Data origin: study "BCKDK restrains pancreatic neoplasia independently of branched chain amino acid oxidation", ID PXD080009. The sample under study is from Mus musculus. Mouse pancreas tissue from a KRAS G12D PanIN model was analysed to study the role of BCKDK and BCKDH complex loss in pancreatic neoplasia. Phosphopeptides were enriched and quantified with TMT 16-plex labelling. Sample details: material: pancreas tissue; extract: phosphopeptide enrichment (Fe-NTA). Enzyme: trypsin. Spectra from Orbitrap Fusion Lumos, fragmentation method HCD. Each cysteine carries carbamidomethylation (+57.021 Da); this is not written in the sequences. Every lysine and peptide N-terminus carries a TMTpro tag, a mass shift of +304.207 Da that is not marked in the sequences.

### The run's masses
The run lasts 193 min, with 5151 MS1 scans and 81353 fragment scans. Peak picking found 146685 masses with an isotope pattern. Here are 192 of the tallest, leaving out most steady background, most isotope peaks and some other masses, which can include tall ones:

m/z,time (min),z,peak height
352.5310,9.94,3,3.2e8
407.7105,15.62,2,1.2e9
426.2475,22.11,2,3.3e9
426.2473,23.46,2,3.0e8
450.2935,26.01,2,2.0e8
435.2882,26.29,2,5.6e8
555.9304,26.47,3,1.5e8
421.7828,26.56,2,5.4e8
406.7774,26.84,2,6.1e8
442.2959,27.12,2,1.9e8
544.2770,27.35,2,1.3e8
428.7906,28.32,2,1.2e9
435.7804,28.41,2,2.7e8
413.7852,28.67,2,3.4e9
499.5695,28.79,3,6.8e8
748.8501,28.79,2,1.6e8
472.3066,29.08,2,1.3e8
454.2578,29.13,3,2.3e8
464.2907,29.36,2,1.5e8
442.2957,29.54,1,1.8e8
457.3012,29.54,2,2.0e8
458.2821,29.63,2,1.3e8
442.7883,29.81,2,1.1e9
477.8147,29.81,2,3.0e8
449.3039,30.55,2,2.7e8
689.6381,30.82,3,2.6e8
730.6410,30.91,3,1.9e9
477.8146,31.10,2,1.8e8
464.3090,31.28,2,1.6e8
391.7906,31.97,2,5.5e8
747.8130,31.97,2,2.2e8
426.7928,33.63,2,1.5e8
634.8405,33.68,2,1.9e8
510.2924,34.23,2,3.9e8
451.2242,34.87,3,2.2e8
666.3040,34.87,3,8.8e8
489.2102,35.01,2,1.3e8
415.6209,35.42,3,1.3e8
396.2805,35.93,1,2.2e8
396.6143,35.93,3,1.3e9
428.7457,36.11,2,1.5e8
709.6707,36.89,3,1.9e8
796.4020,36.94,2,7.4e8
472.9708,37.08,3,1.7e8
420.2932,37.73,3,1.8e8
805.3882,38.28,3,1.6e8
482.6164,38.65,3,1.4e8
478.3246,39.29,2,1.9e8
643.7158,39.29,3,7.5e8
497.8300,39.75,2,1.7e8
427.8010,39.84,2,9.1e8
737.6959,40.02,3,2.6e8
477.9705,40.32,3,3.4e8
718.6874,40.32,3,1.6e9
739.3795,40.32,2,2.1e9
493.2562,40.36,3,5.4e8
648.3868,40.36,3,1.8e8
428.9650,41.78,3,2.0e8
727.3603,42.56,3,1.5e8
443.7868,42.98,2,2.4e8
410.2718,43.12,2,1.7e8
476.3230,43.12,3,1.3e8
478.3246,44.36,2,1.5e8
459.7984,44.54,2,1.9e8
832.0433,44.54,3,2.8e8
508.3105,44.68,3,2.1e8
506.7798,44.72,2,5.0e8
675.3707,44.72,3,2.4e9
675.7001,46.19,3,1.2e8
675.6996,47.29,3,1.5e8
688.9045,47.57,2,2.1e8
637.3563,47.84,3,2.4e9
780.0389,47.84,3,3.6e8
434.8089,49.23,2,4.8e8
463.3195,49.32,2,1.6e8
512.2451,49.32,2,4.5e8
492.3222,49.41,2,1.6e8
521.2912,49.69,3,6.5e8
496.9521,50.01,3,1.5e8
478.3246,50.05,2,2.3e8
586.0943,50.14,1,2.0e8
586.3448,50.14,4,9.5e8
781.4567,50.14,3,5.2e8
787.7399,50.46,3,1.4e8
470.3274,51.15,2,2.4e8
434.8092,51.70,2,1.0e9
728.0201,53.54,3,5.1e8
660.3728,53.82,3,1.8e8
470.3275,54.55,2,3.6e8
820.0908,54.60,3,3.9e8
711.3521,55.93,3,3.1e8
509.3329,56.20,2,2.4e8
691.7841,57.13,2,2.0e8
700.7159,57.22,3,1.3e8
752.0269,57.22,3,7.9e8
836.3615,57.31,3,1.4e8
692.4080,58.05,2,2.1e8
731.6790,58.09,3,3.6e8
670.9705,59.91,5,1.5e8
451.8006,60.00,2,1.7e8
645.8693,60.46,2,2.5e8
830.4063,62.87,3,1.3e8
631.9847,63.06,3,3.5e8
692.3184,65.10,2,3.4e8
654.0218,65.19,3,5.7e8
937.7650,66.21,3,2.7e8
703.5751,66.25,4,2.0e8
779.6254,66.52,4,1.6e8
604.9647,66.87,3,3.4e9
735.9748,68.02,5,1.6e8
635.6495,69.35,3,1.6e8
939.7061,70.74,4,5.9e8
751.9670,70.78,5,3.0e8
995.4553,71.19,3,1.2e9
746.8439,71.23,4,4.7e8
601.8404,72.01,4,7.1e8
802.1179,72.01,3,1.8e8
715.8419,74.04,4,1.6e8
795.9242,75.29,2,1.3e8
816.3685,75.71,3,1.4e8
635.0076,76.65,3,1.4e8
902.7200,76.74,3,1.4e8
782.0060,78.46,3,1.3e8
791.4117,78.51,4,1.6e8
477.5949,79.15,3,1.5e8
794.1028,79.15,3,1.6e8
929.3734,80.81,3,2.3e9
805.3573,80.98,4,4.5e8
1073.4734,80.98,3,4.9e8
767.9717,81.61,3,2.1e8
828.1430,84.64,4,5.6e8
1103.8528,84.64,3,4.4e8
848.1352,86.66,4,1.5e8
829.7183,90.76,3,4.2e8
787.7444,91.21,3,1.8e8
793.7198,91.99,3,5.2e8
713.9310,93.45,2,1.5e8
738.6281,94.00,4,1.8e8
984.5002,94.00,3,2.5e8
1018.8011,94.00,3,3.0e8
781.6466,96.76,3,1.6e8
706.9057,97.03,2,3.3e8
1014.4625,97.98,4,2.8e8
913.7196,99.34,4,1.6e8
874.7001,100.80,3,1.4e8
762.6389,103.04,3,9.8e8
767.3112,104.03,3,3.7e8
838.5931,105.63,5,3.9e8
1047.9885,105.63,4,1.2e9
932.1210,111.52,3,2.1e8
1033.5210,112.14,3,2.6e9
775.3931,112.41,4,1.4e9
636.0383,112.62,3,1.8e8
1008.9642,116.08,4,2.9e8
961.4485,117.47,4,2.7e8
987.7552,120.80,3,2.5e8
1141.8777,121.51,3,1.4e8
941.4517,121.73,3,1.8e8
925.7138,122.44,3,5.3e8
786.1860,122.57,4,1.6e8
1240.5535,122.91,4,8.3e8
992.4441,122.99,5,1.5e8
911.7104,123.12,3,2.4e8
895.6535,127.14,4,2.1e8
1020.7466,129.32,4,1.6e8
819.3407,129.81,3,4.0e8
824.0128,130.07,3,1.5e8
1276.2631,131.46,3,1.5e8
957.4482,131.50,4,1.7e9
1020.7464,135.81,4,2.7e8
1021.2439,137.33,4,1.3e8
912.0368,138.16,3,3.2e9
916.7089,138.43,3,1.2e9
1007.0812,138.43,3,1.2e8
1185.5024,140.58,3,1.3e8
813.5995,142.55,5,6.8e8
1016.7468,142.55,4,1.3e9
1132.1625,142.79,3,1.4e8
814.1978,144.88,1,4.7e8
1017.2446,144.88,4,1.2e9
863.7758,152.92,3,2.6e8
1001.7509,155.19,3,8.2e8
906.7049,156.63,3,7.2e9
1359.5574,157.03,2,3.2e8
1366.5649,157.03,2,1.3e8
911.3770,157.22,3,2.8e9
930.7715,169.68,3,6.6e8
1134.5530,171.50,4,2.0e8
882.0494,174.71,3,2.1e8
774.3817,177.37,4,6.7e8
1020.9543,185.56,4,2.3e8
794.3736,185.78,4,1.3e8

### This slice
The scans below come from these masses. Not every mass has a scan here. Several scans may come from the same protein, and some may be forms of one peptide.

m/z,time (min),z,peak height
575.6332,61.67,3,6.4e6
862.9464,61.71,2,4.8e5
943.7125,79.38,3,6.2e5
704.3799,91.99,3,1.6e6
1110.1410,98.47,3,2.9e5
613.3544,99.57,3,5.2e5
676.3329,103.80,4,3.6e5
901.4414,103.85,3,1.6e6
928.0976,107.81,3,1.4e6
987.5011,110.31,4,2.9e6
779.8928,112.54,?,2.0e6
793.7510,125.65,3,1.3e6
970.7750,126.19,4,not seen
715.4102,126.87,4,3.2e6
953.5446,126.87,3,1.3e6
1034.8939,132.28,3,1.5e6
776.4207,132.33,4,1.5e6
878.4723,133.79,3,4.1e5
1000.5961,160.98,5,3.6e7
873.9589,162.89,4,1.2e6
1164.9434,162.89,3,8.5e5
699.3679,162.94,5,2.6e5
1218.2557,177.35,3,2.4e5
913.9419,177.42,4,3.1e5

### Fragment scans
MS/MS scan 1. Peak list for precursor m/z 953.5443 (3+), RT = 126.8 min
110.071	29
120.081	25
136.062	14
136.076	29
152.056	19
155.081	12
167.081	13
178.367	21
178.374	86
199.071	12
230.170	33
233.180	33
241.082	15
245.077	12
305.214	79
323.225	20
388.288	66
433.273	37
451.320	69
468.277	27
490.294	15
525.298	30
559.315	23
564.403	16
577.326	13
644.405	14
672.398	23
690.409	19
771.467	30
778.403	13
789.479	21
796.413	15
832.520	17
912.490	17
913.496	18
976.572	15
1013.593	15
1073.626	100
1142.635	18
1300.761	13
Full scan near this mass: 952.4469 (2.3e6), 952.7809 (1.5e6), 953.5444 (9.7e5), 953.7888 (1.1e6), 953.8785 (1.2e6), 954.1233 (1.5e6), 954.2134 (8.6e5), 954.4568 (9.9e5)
Proposed sequence: QGS(+79.97)LVLEELKPGSGPNLK [99%]
Protein: Leukosialin (Spn, P15702)
Fragment matches: 305.214 = tag ion | 433.273 = b1 | 451.320 = y1 | 490.294 = b2 | 559.315 = b3-H3PO4 | 564.403 = y2 | 672.398 = b4-H3PO4 | 771.467 = b5-H3PO4 | 832.520 = y5 | 976.572 = y7 | 1013.593 = b7-H3PO4 | 1073.626 = y8 | 1142.635 = b8-H3PO4

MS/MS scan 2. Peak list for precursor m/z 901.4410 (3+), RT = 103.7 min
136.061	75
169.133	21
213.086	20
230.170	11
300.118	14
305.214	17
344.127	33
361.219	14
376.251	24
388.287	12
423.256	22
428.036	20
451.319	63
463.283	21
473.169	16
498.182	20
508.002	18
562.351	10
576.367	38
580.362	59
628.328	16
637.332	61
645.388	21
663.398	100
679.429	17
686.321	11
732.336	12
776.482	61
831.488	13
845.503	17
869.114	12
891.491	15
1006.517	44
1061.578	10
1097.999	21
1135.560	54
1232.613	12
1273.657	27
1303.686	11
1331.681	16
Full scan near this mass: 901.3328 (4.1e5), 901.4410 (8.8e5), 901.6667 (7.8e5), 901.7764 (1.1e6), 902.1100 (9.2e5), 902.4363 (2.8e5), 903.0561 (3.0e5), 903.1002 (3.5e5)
Proposed sequence: ASLSPMDEPVPDSES(+79.97)PVEK [98%]
Protein: Microtubule-associated protein 1B (Map1b, P14873)
Fragment matches: 213.086 = int. PD | 300.118 = int. PDS | 305.214 = tag ion | 344.127 = int. PMD | 376.251 = b1 | 423.256 = y5-H3PO4^2 | 451.319 = y1 | 463.283 = b2 | 473.169 = int. PMDE | 562.351 = y2-H2O | 576.367 = b3 | 580.362 = y2 | 637.332 = y9-H3PO4^2 | 645.388 = b4-H2O | 663.398 = b4 | 679.429 = y3 | 686.321 = y9^2 | 776.482 = y4 | 845.503 = y5-H3PO4 | 891.491 = b6 | 1006.517 = b7 | 1061.578 = y7-H3PO4 | 1135.560 = b8 | 1232.613 = b9 | 1273.657 = y9-H3PO4 | 1303.686 = a10 | 1331.681 = b10

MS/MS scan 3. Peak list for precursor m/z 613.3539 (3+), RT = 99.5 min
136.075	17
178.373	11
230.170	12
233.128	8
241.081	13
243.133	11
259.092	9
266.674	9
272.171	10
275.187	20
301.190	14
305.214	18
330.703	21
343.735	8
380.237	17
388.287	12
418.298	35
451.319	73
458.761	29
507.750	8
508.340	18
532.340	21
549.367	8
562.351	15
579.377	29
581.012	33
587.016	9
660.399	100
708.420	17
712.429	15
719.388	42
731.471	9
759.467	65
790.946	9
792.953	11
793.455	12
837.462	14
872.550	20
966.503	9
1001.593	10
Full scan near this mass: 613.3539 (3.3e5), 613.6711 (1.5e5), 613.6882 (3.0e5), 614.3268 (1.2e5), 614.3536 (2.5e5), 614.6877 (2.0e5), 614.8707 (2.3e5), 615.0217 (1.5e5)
Proposed sequence: LNQVLEEEQK [99%]
Protein: Ubiquinone biosynthesis protein COQ9, mitochondrial (Coq9, Q8K1Z0)
Fragment matches: 241.081 = int. EE-H2O | 243.133 = int. LE | 259.092 = int. EE | 305.214 = tag ion | 418.298 = b1 | 451.319 = y1 | 532.340 = b2 | 562.351 = y2-NH3 | 579.377 = y2 | 660.399 = b3 | 708.420 = y3 | 731.471 = a4 | 759.467 = b4 | 837.462 = y4 | 872.550 = b5 | 966.503 = y5 | 1001.593 = b6

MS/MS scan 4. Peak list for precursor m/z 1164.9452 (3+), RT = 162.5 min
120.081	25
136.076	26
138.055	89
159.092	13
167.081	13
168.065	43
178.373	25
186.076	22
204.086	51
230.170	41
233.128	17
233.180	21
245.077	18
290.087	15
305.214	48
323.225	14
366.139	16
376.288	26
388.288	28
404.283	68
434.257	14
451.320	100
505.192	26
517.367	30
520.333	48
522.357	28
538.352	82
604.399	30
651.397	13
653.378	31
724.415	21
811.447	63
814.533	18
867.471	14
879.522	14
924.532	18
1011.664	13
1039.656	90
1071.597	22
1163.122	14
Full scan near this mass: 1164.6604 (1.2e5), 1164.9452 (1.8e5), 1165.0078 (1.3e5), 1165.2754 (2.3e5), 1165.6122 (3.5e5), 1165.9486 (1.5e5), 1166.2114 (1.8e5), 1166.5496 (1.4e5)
Proposed sequence: VLSPLRS(+79.97)PPLLGSESPYEDFLSADSK [85%] / something unlisted [15%]
Protein: Microtubule-associated protein 1B (Map1b, P14873)
Fragment matches: 120.081 = immonium F | 136.076 = immonium Y | 245.077 = int. ED | 305.214 = tag ion | 376.288 = a1 | 404.283 = b1 | 451.320 = y1 | 505.192 = int. PYED | 517.367 = b2 | 538.352 = y2 | 604.399 = b3 | 653.378 = y3 | 724.415 = y4 | 811.447 = y5 | 814.533 = b5 | 924.532 = y6 | 1039.656 = b7-H3PO4 | 1071.597 = y7

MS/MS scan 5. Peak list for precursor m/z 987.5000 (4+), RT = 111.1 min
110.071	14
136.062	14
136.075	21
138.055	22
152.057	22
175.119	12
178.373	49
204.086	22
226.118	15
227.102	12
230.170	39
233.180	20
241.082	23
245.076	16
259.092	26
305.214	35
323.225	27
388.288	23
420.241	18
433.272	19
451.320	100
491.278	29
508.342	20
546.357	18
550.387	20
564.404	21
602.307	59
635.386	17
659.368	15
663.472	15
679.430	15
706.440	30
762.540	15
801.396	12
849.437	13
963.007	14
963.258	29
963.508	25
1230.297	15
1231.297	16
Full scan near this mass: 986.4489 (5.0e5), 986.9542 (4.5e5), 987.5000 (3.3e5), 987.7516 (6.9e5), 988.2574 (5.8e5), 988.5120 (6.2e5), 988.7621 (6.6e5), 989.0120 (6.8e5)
Proposed sequence: QGFPDRES(+79.97)PVSDLTSTGLYQDKQEEK [60%] / something unlisted [40%]
Protein: Microtubule-associated protein 1B (Map1b, P14873), if the peptide is right
Fragment matches: 136.075 = immonium Y | 305.214 = tag ion | 433.272 = b1 | 451.320 = y1 | 602.307 = b8-H3PO4^2 | 635.386 = y5^2 | 801.396 = b12-H3PO4^2 | 849.437 = b5 | 963.007 = parent-H3PO4^4 | 963.258 = parent-H3PO4^4 iso1 | 963.508 = parent-H3PO4^4 iso2

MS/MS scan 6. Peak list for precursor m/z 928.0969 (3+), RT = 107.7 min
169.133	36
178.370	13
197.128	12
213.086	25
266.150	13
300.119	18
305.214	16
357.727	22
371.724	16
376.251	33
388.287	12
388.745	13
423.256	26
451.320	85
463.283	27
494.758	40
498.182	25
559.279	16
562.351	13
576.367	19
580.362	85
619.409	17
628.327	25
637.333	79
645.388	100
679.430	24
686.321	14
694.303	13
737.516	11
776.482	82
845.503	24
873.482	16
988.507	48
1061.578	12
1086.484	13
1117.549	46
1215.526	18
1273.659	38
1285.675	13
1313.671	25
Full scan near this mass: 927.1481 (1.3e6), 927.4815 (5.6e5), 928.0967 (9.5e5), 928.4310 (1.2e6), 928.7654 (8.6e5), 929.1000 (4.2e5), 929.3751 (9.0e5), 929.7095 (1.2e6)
Relative to scan 2, this peptide measures about 79.97 Da heavier. The peaks in common include that scan's b1, b2, b3, y1, y2, y3, y4 and y9^2. Shifted by that mass: that scan's b7 to 1086.484, b8 to 1215.526.
Proposed sequence: ASLS(+79.97)PMDEPVPDSES(+79.97)PVEK [98%]
Protein: Microtubule-associated protein 1B (Map1b, P14873)
Fragment matches: 169.133 = int. PV-CO | 197.128 = int. PV | 213.086 = int. PD | 300.119 = int. PDS | 305.214 = tag ion | 376.251 = b1 | 388.745 = y4^2 | 423.256 = y5-H3PO4^2 | 451.320 = y1 | 463.283 = b2 | 562.351 = y2-H2O | 576.367 = b3 | 580.362 = y2 | 637.333 = y9-H3PO4^2 | 645.388 = b4-H3PO4 | 679.430 = y3 | 686.321 = y9^2 | 776.482 = y4 | 845.503 = y5-H3PO4 | 873.482 = b6-H3PO4 | 988.507 = b7-H3PO4 | 1061.578 = y7-H3PO4 | 1086.484 = b7 | 1117.549 = b8-H3PO4 | 1215.526 = b8 | 1273.659 = y9-H3PO4 | 1313.671 = b10-H3PO4

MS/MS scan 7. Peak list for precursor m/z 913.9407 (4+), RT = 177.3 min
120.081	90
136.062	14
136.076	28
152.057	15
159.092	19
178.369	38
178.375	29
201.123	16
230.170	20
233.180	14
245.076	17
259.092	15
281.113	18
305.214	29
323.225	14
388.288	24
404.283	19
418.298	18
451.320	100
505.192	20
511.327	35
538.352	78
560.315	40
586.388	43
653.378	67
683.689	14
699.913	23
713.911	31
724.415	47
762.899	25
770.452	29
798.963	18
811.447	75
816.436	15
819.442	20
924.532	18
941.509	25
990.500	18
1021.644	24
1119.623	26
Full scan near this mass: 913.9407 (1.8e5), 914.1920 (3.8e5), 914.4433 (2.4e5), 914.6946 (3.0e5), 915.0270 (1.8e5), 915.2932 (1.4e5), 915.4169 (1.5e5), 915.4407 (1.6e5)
Against scan 4, the neutral mass is about 159.92 Da heavier. Shared peaks include scan 4's b1, y1, y2, y3, y4, y5 and y6.
Proposed sequence: VLS(+79.97)PLRS(+79.97)PPLLGSES(+79.97)PYEDFLSADSK [90%] / VLS(+79.97)PLRS(+79.97)PPLLGS(+79.97)ESPYEDFLSADSK [10%]
Protein: Microtubule-associated protein 1B (Map1b, P14873)
Fragment matches under the best match: 120.081 = immonium F | 136.076 = immonium Y | 201.123 = int. LS | 245.076 = int. ED | 305.214 = tag ion | 404.283 = b1 | 451.320 = y1 | 505.192 = int. PYED | 538.352 = y2 | 560.315 = b7-H3PO4^2 | 586.388 = b3-H3PO4 | 653.378 = y3 | 713.911 = b10-H3PO4^2 | 724.415 = y4 | 762.899 = b10^2 | 770.452 = b11-H3PO4^2 | 798.963 = b12-H3PO4^2 | 811.447 = y5 | 819.442 = b11^2 | 924.532 = y6 | 990.500 = b15-H3PO4^2 | 1119.623 = b7-H3PO4

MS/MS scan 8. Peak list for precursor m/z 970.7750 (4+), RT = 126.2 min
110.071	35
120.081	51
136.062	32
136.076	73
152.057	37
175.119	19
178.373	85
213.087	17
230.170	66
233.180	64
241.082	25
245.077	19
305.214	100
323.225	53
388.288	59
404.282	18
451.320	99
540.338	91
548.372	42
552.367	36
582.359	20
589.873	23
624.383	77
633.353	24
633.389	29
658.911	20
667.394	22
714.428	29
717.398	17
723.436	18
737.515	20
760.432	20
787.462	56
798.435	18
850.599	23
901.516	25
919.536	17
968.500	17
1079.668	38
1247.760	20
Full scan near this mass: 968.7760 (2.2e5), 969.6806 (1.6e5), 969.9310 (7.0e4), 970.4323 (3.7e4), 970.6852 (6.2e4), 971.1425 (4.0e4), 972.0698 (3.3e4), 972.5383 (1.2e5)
Proposed sequence: KLGGDVS(+79.97)PTQIDVSQFGSFKEDTK [95%]
Protein: Microtubule-associated protein 1B (Map1b, P14873)
Fragment matches: 120.081 = immonium F | 305.214 = tag ion | 451.320 = y1 | 540.338 = b5^2 | 552.367 = y2 | 589.873 = b6^2 | 624.383 = b7-H3PO4^2 | 667.394 = y3 | 723.436 = b9-H3PO4^2 | 737.515 = b1 | 760.432 = y8^2 | 787.462 = b10-H3PO4^2 | 850.599 = b2 | 901.516 = b12-H3PO4^2 | 1079.668 = b5 | 1247.760 = b7-H3PO4

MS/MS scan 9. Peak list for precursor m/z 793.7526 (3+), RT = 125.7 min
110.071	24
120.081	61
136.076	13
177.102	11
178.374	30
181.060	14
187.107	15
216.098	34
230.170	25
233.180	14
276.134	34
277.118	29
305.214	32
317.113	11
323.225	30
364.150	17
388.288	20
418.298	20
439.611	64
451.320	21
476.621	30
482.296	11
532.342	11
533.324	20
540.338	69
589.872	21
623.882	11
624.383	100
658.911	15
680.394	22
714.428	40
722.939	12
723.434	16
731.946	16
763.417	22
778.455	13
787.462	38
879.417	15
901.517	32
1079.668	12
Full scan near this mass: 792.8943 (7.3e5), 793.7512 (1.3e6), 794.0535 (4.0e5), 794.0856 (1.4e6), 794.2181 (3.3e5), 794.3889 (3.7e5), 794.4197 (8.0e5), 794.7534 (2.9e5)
Compared with scan 8, this peptide measures about 1500.83 Da lighter. Shared peaks include that scan's b5, b5^2 and b6^2.
Proposed sequence: KLGGDVS(+79.97)PTQIDVSQF [90%]
Protein: Microtubule-associated protein 1B (Map1b, P14873)
Fragment matches: 120.081 = immonium F | 276.134 = y2-H2O | 277.118 = y2-NH3 | 305.214 = tag ion | 364.150 = y3-NH3 | 540.338 = b5^2 | 589.872 = b6^2 | 624.383 = b7-H3PO4^2 | 723.434 = b9-H3PO4^2 | 763.417 = b9-H2O^2 | 787.462 = b10-H3PO4^2 | 901.517 = b12-H3PO4^2 | 1079.668 = b5

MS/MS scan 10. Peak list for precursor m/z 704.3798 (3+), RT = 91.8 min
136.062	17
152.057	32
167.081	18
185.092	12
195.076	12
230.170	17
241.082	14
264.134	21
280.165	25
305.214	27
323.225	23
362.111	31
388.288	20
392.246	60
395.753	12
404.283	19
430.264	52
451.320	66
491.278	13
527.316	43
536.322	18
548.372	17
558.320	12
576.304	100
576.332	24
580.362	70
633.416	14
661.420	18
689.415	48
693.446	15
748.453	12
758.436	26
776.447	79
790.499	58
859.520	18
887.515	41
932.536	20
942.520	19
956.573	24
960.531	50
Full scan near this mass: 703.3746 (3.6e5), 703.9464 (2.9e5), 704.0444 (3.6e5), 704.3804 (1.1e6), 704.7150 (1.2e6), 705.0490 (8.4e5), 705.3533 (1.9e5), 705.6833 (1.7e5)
Proposed sequence: SPSLSPSPPS(+79.97)PIEK [99%]
Protein: Microtubule-associated protein 1B (Map1b, P14873)
Fragment matches: 167.081 = int. PS-H2O | 185.092 = int. PS | 305.214 = tag ion | 362.111 = int. PPS(+79.97) | 392.246 = b1 | 395.753 = y4^2 | 430.264 = y5-H3PO4^2 | 451.320 = y1 | 527.316 = y7-H3PO4^2 | 558.320 = b3-H2O | 576.304 = y7^2 | 576.332 = b3 | 580.362 = y2 | 661.420 = a4 | 689.415 = b4 | 693.446 = y3 | 748.453 = a5 | 758.436 = b5-H2O | 776.447 = b5 | 790.499 = y4 | 859.520 = y5-H3PO4 | 932.536 = a7 | 942.520 = b7-H2O | 956.573 = y6-H3PO4 | 960.531 = b7

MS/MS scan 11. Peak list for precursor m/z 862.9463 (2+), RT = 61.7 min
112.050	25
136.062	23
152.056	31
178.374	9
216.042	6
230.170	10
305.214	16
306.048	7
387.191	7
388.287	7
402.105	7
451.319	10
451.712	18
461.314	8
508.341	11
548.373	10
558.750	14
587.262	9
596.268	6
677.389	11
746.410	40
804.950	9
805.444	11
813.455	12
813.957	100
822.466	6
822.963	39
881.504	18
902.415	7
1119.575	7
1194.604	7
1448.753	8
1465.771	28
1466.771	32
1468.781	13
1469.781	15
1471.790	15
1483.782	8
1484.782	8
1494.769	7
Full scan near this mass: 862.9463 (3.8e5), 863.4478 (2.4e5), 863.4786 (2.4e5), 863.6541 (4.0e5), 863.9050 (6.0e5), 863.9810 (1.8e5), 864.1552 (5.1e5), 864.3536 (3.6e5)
Proposed sequence: RSES(+79.97)PFEGK [98%]
Protein: Microtubule-associated protein 1B (Map1b, P14873)
Fragment matches: 305.214 = tag ion | 451.319 = y1 | 461.314 = b1 | 508.341 = y2 | 677.389 = b3 | 746.410 = b4-H3PO4 | 813.957 = parent-H3PO4^2 | 881.504 = y5 | 1119.575 = b7-H3PO4

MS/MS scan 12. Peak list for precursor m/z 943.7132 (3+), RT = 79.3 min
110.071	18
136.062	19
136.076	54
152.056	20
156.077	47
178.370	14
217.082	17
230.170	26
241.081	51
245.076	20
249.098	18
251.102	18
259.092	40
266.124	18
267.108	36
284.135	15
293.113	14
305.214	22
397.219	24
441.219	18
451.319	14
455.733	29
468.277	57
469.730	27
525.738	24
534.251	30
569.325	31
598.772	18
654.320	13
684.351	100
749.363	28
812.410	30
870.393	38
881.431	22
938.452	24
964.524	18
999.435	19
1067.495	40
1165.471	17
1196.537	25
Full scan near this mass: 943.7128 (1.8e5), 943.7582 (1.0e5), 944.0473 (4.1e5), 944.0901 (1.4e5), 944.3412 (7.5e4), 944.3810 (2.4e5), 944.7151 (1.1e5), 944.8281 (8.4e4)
Proposed sequence: YTDQS(+79.97)GEEEEDYESEEQLQH [99%]
Protein: Ubiquinone biosynthesis protein COQ9, mitochondrial (Coq9, Q8K1Z0)
Fragment matches: 110.071 = immonium H | 136.076 = immonium Y | 156.077 = y1 | 217.082 = int. TD | 241.081 = int. EE-H2O | 245.076 = int. ED | 259.092 = int. EE | 266.124 = y2-H2O | 267.108 = y2-NH3 | 284.135 = y2 | 293.113 = int. YE | 305.214 = tag ion | 397.219 = y3 | 468.277 = b1 | 569.325 = b2 | 654.320 = y5 | 684.351 = b3 | 812.410 = b4 | 870.393 = y7 | 881.431 = b5-H3PO4 | 938.452 = b6-H3PO4 | 999.435 = y8 | 1067.495 = b7-H3PO4 | 1165.471 = b7 | 1196.537 = b8-H3PO4

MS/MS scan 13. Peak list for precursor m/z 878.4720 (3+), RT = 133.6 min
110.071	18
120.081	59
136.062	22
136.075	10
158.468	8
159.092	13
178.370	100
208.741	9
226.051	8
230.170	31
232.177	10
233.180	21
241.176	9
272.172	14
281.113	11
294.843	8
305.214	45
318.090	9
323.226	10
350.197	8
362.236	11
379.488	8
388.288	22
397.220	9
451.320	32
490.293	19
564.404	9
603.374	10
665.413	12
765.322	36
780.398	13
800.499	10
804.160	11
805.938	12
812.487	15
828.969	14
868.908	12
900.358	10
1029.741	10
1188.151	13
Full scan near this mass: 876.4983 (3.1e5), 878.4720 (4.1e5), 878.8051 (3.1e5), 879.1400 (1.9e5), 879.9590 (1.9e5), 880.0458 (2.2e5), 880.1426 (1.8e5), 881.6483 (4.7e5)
Proposed sequence: GQLS(+79.97)DDEKFLFVDK [99%]
Protein: Myosin-11 (Myh11, O08638)
Fragment matches: 120.081 = immonium F | 305.214 = tag ion | 362.236 = b1 | 451.320 = y1 | 490.293 = b2 | 603.374 = b3 | 665.413 = y3 | 805.938 = b9-H3PO4^2 | 812.487 = y4

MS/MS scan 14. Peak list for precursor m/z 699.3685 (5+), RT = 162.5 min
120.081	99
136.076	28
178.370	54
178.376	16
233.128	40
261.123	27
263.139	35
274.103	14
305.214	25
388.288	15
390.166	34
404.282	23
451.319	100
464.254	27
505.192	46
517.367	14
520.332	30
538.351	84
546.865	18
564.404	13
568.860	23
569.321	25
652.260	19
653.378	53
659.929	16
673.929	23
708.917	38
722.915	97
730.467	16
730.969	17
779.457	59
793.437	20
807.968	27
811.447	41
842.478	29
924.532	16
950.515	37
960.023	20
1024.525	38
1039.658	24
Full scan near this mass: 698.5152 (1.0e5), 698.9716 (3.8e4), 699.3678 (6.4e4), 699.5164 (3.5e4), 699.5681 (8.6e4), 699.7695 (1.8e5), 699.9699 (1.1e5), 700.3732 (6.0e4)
Same neutral mass as scan 4, in a different charge state and at about the same time. A modification may sit on another residue here, which would move the fragments between the two sites. The peaks in common include that scan's b1, b2, y1, y2, y3, y5 and y6.
Proposed sequence: VLS(+79.97)PLRSPPLLGSESPYEDFLSADSK [80%] / VLSPLRS(+79.97)PPLLGSESPYEDFLSADSK [10%]
Protein: Microtubule-associated protein 1B (Map1b, P14873)
Fragment matches under the best match: 120.081 = immonium F | 136.076 = immonium Y | 233.128 = int. PY-CO | 261.123 = int. PY | 274.103 = int. GSE | 305.214 = tag ion | 390.166 = int. PYE | 404.282 = b1 | 451.319 = y1 | 505.192 = int. PYED | 517.367 = b2 | 538.351 = y2 | 568.860 = b8-H3PO4^2 | 569.321 = b7^2 | 652.260 = int. PYEDF | 653.378 = y3 | 673.929 = b10-H3PO4^2 | 722.915 = b10^2 | 730.467 = b11-H3PO4^2 | 730.969 = b11-H3PO4^2 iso1 | 779.457 = b11^2 | 793.437 = y5-H2O | 807.968 = b12^2 | 811.447 = y5 | 842.478 = b13-H2O^2 | 924.532 = y6 | 950.515 = b15-H2O^2 | 1039.658 = b7-H3PO4

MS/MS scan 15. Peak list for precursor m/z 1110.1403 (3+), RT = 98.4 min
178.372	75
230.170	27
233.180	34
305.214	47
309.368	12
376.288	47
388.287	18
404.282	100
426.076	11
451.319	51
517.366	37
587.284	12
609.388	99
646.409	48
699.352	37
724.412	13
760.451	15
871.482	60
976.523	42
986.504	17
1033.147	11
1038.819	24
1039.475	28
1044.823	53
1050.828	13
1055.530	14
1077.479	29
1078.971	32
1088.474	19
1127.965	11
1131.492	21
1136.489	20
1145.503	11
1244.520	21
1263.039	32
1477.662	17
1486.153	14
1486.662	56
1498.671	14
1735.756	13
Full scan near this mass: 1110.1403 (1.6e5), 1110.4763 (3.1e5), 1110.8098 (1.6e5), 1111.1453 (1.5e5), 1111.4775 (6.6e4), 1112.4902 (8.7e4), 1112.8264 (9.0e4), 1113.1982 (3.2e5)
Proposed sequence: VIENTDGS(+79.97)EEEMDARDSDFN(+0.98)GT(+79.97)K [90%]
Protein: Myosin-11 (Myh11, O08638)
Fragment matches: 305.214 = tag ion | 376.288 = a1 | 404.282 = b1 | 451.319 = y1 | 517.366 = b2 | 646.409 = b3 | 699.352 = y10-H3PO4^2 | 760.451 = b4 | 976.523 = b6 | 1039.475 = b16-H3PO4^2 | 1055.530 = y7-H3PO4 | 1077.479 = parent-H3PO4^3 | 1127.965 = y17-H3PO4^2 | 1136.489 = y7-NH3 | 1477.662 = y10-H2O | 1735.756 = b13-H3PO4

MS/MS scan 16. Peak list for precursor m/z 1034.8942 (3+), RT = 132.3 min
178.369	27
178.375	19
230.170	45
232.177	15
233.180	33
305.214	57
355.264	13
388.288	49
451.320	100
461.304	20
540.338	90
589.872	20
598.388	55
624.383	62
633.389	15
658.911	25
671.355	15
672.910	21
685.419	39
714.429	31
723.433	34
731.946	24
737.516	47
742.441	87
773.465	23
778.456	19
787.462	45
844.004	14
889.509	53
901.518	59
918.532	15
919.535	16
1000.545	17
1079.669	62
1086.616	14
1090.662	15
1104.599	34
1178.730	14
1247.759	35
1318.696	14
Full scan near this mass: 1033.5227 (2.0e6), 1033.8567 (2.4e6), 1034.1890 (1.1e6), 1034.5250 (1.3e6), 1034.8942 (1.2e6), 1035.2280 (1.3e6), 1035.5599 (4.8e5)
Against scan 9, the neutral mass is about 723.42 Da heavier. Recurring here: scan 9's b5, b5^2 and b6^2.
Proposed sequence: KLGGDVS(+79.97)PTQIDVSQFGSFK [98%]
Protein: Microtubule-associated protein 1B (Map1b, P14873)
Fragment matches: 305.214 = tag ion | 451.320 = y1 | 540.338 = b5^2 | 589.872 = b6^2 | 598.388 = y2 | 624.383 = b7-H3PO4^2 | 672.910 = b8-H3PO4^2 | 685.419 = y3 | 723.433 = b9-H3PO4^2 | 737.516 = b1 | 742.441 = y4 | 787.462 = b10-H3PO4^2 | 844.004 = b11-H3PO4^2 | 889.509 = y5 | 901.518 = b12-H3PO4^2 | 1000.545 = y6-NH3 | 1079.669 = b5 | 1104.599 = y7 | 1178.730 = b6 | 1247.759 = b7-H3PO4 | 1318.696 = y9

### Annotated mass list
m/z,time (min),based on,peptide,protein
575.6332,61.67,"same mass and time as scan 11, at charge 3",RSES(+79.97)PFEGK,Map1b
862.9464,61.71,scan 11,RSES(+79.97)PFEGK,Map1b
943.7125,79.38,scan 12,YTDQS(+79.97)GEEEEDYESEEQLQH,Coq9
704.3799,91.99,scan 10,SPSLSPSPPS(+79.97)PIEK,Map1b
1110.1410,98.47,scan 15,VIENTDGS(+79.97)EEEMDARDSDFN(+0.98)GT(+79.97)K,Myh11
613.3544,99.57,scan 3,LNQVLEEEQK,Coq9
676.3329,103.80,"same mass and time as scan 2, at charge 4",ASLSPMDEPVPDSES(+79.97)PVEK,Map1b
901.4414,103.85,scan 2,ASLSPMDEPVPDSES(+79.97)PVEK,Map1b
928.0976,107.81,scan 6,ASLS(+79.97)PMDEPVPDSES(+79.97)PVEK,Map1b
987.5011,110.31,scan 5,QGFPDRES(+79.97)PVSDLTSTGLYQDKQEEK (uncertain),"Map1b, if the peptide is right"
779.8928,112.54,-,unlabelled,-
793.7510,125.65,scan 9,KLGGDVS(+79.97)PTQIDVSQF,Map1b
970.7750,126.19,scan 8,KLGGDVS(+79.97)PTQIDVSQFGSFKEDTK,Map1b
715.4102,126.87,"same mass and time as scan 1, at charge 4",QGS(+79.97)LVLEELKPGSGPNLK,Spn
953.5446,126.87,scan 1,QGS(+79.97)LVLEELKPGSGPNLK,Spn
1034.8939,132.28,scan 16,KLGGDVS(+79.97)PTQIDVSQFGSFK,Map1b
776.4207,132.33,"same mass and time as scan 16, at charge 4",KLGGDVS(+79.97)PTQIDVSQFGSFK,Map1b
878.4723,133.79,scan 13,GQLS(+79.97)DDEKFLFVDK,Myh11
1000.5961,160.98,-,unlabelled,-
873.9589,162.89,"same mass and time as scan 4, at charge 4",VLSPLRS(+79.97)PPLLGSESPYEDFLSADSK,Map1b
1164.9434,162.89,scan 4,VLSPLRS(+79.97)PPLLGSESPYEDFLSADSK,Map1b
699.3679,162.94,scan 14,VLS(+79.97)PLRSPPLLGSESPYEDFLSADSK (site uncertain),Map1b
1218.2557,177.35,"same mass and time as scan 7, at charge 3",VLS(+79.97)PLRS(+79.97)PPLLGSES(+79.97)PYEDFLSADSK (site uncertain),Map1b
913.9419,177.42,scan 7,VLS(+79.97)PLRS(+79.97)PPLLGSES(+79.97)PYEDFLSADSK (site uncertain),Map1b

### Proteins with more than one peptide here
- Scans 2, 4, 6, 7, 8, 9, 10, 11, 14 and 16: 7 peptides of Microtubule-associated protein 1B (Map1b, P14873). These scans cover residues 1251-1264, 1370-1414, 1419-1427 and 1491-1514 of its 2464 residues. Scan 5 may belong here too.
- Scans 3 and 12: 2 peptides of Ubiquinone biosynthesis protein COQ9, mitochondrial (Coq9, Q8K1Z0). These scans cover residues 77-96 and 152-161 of its 313 residues.
- Scans 13 and 15: 2 peptides of Myosin-11 (Myh11, O08638). These scans cover residues 5-18 and 1947-1969 of its 1972 residues.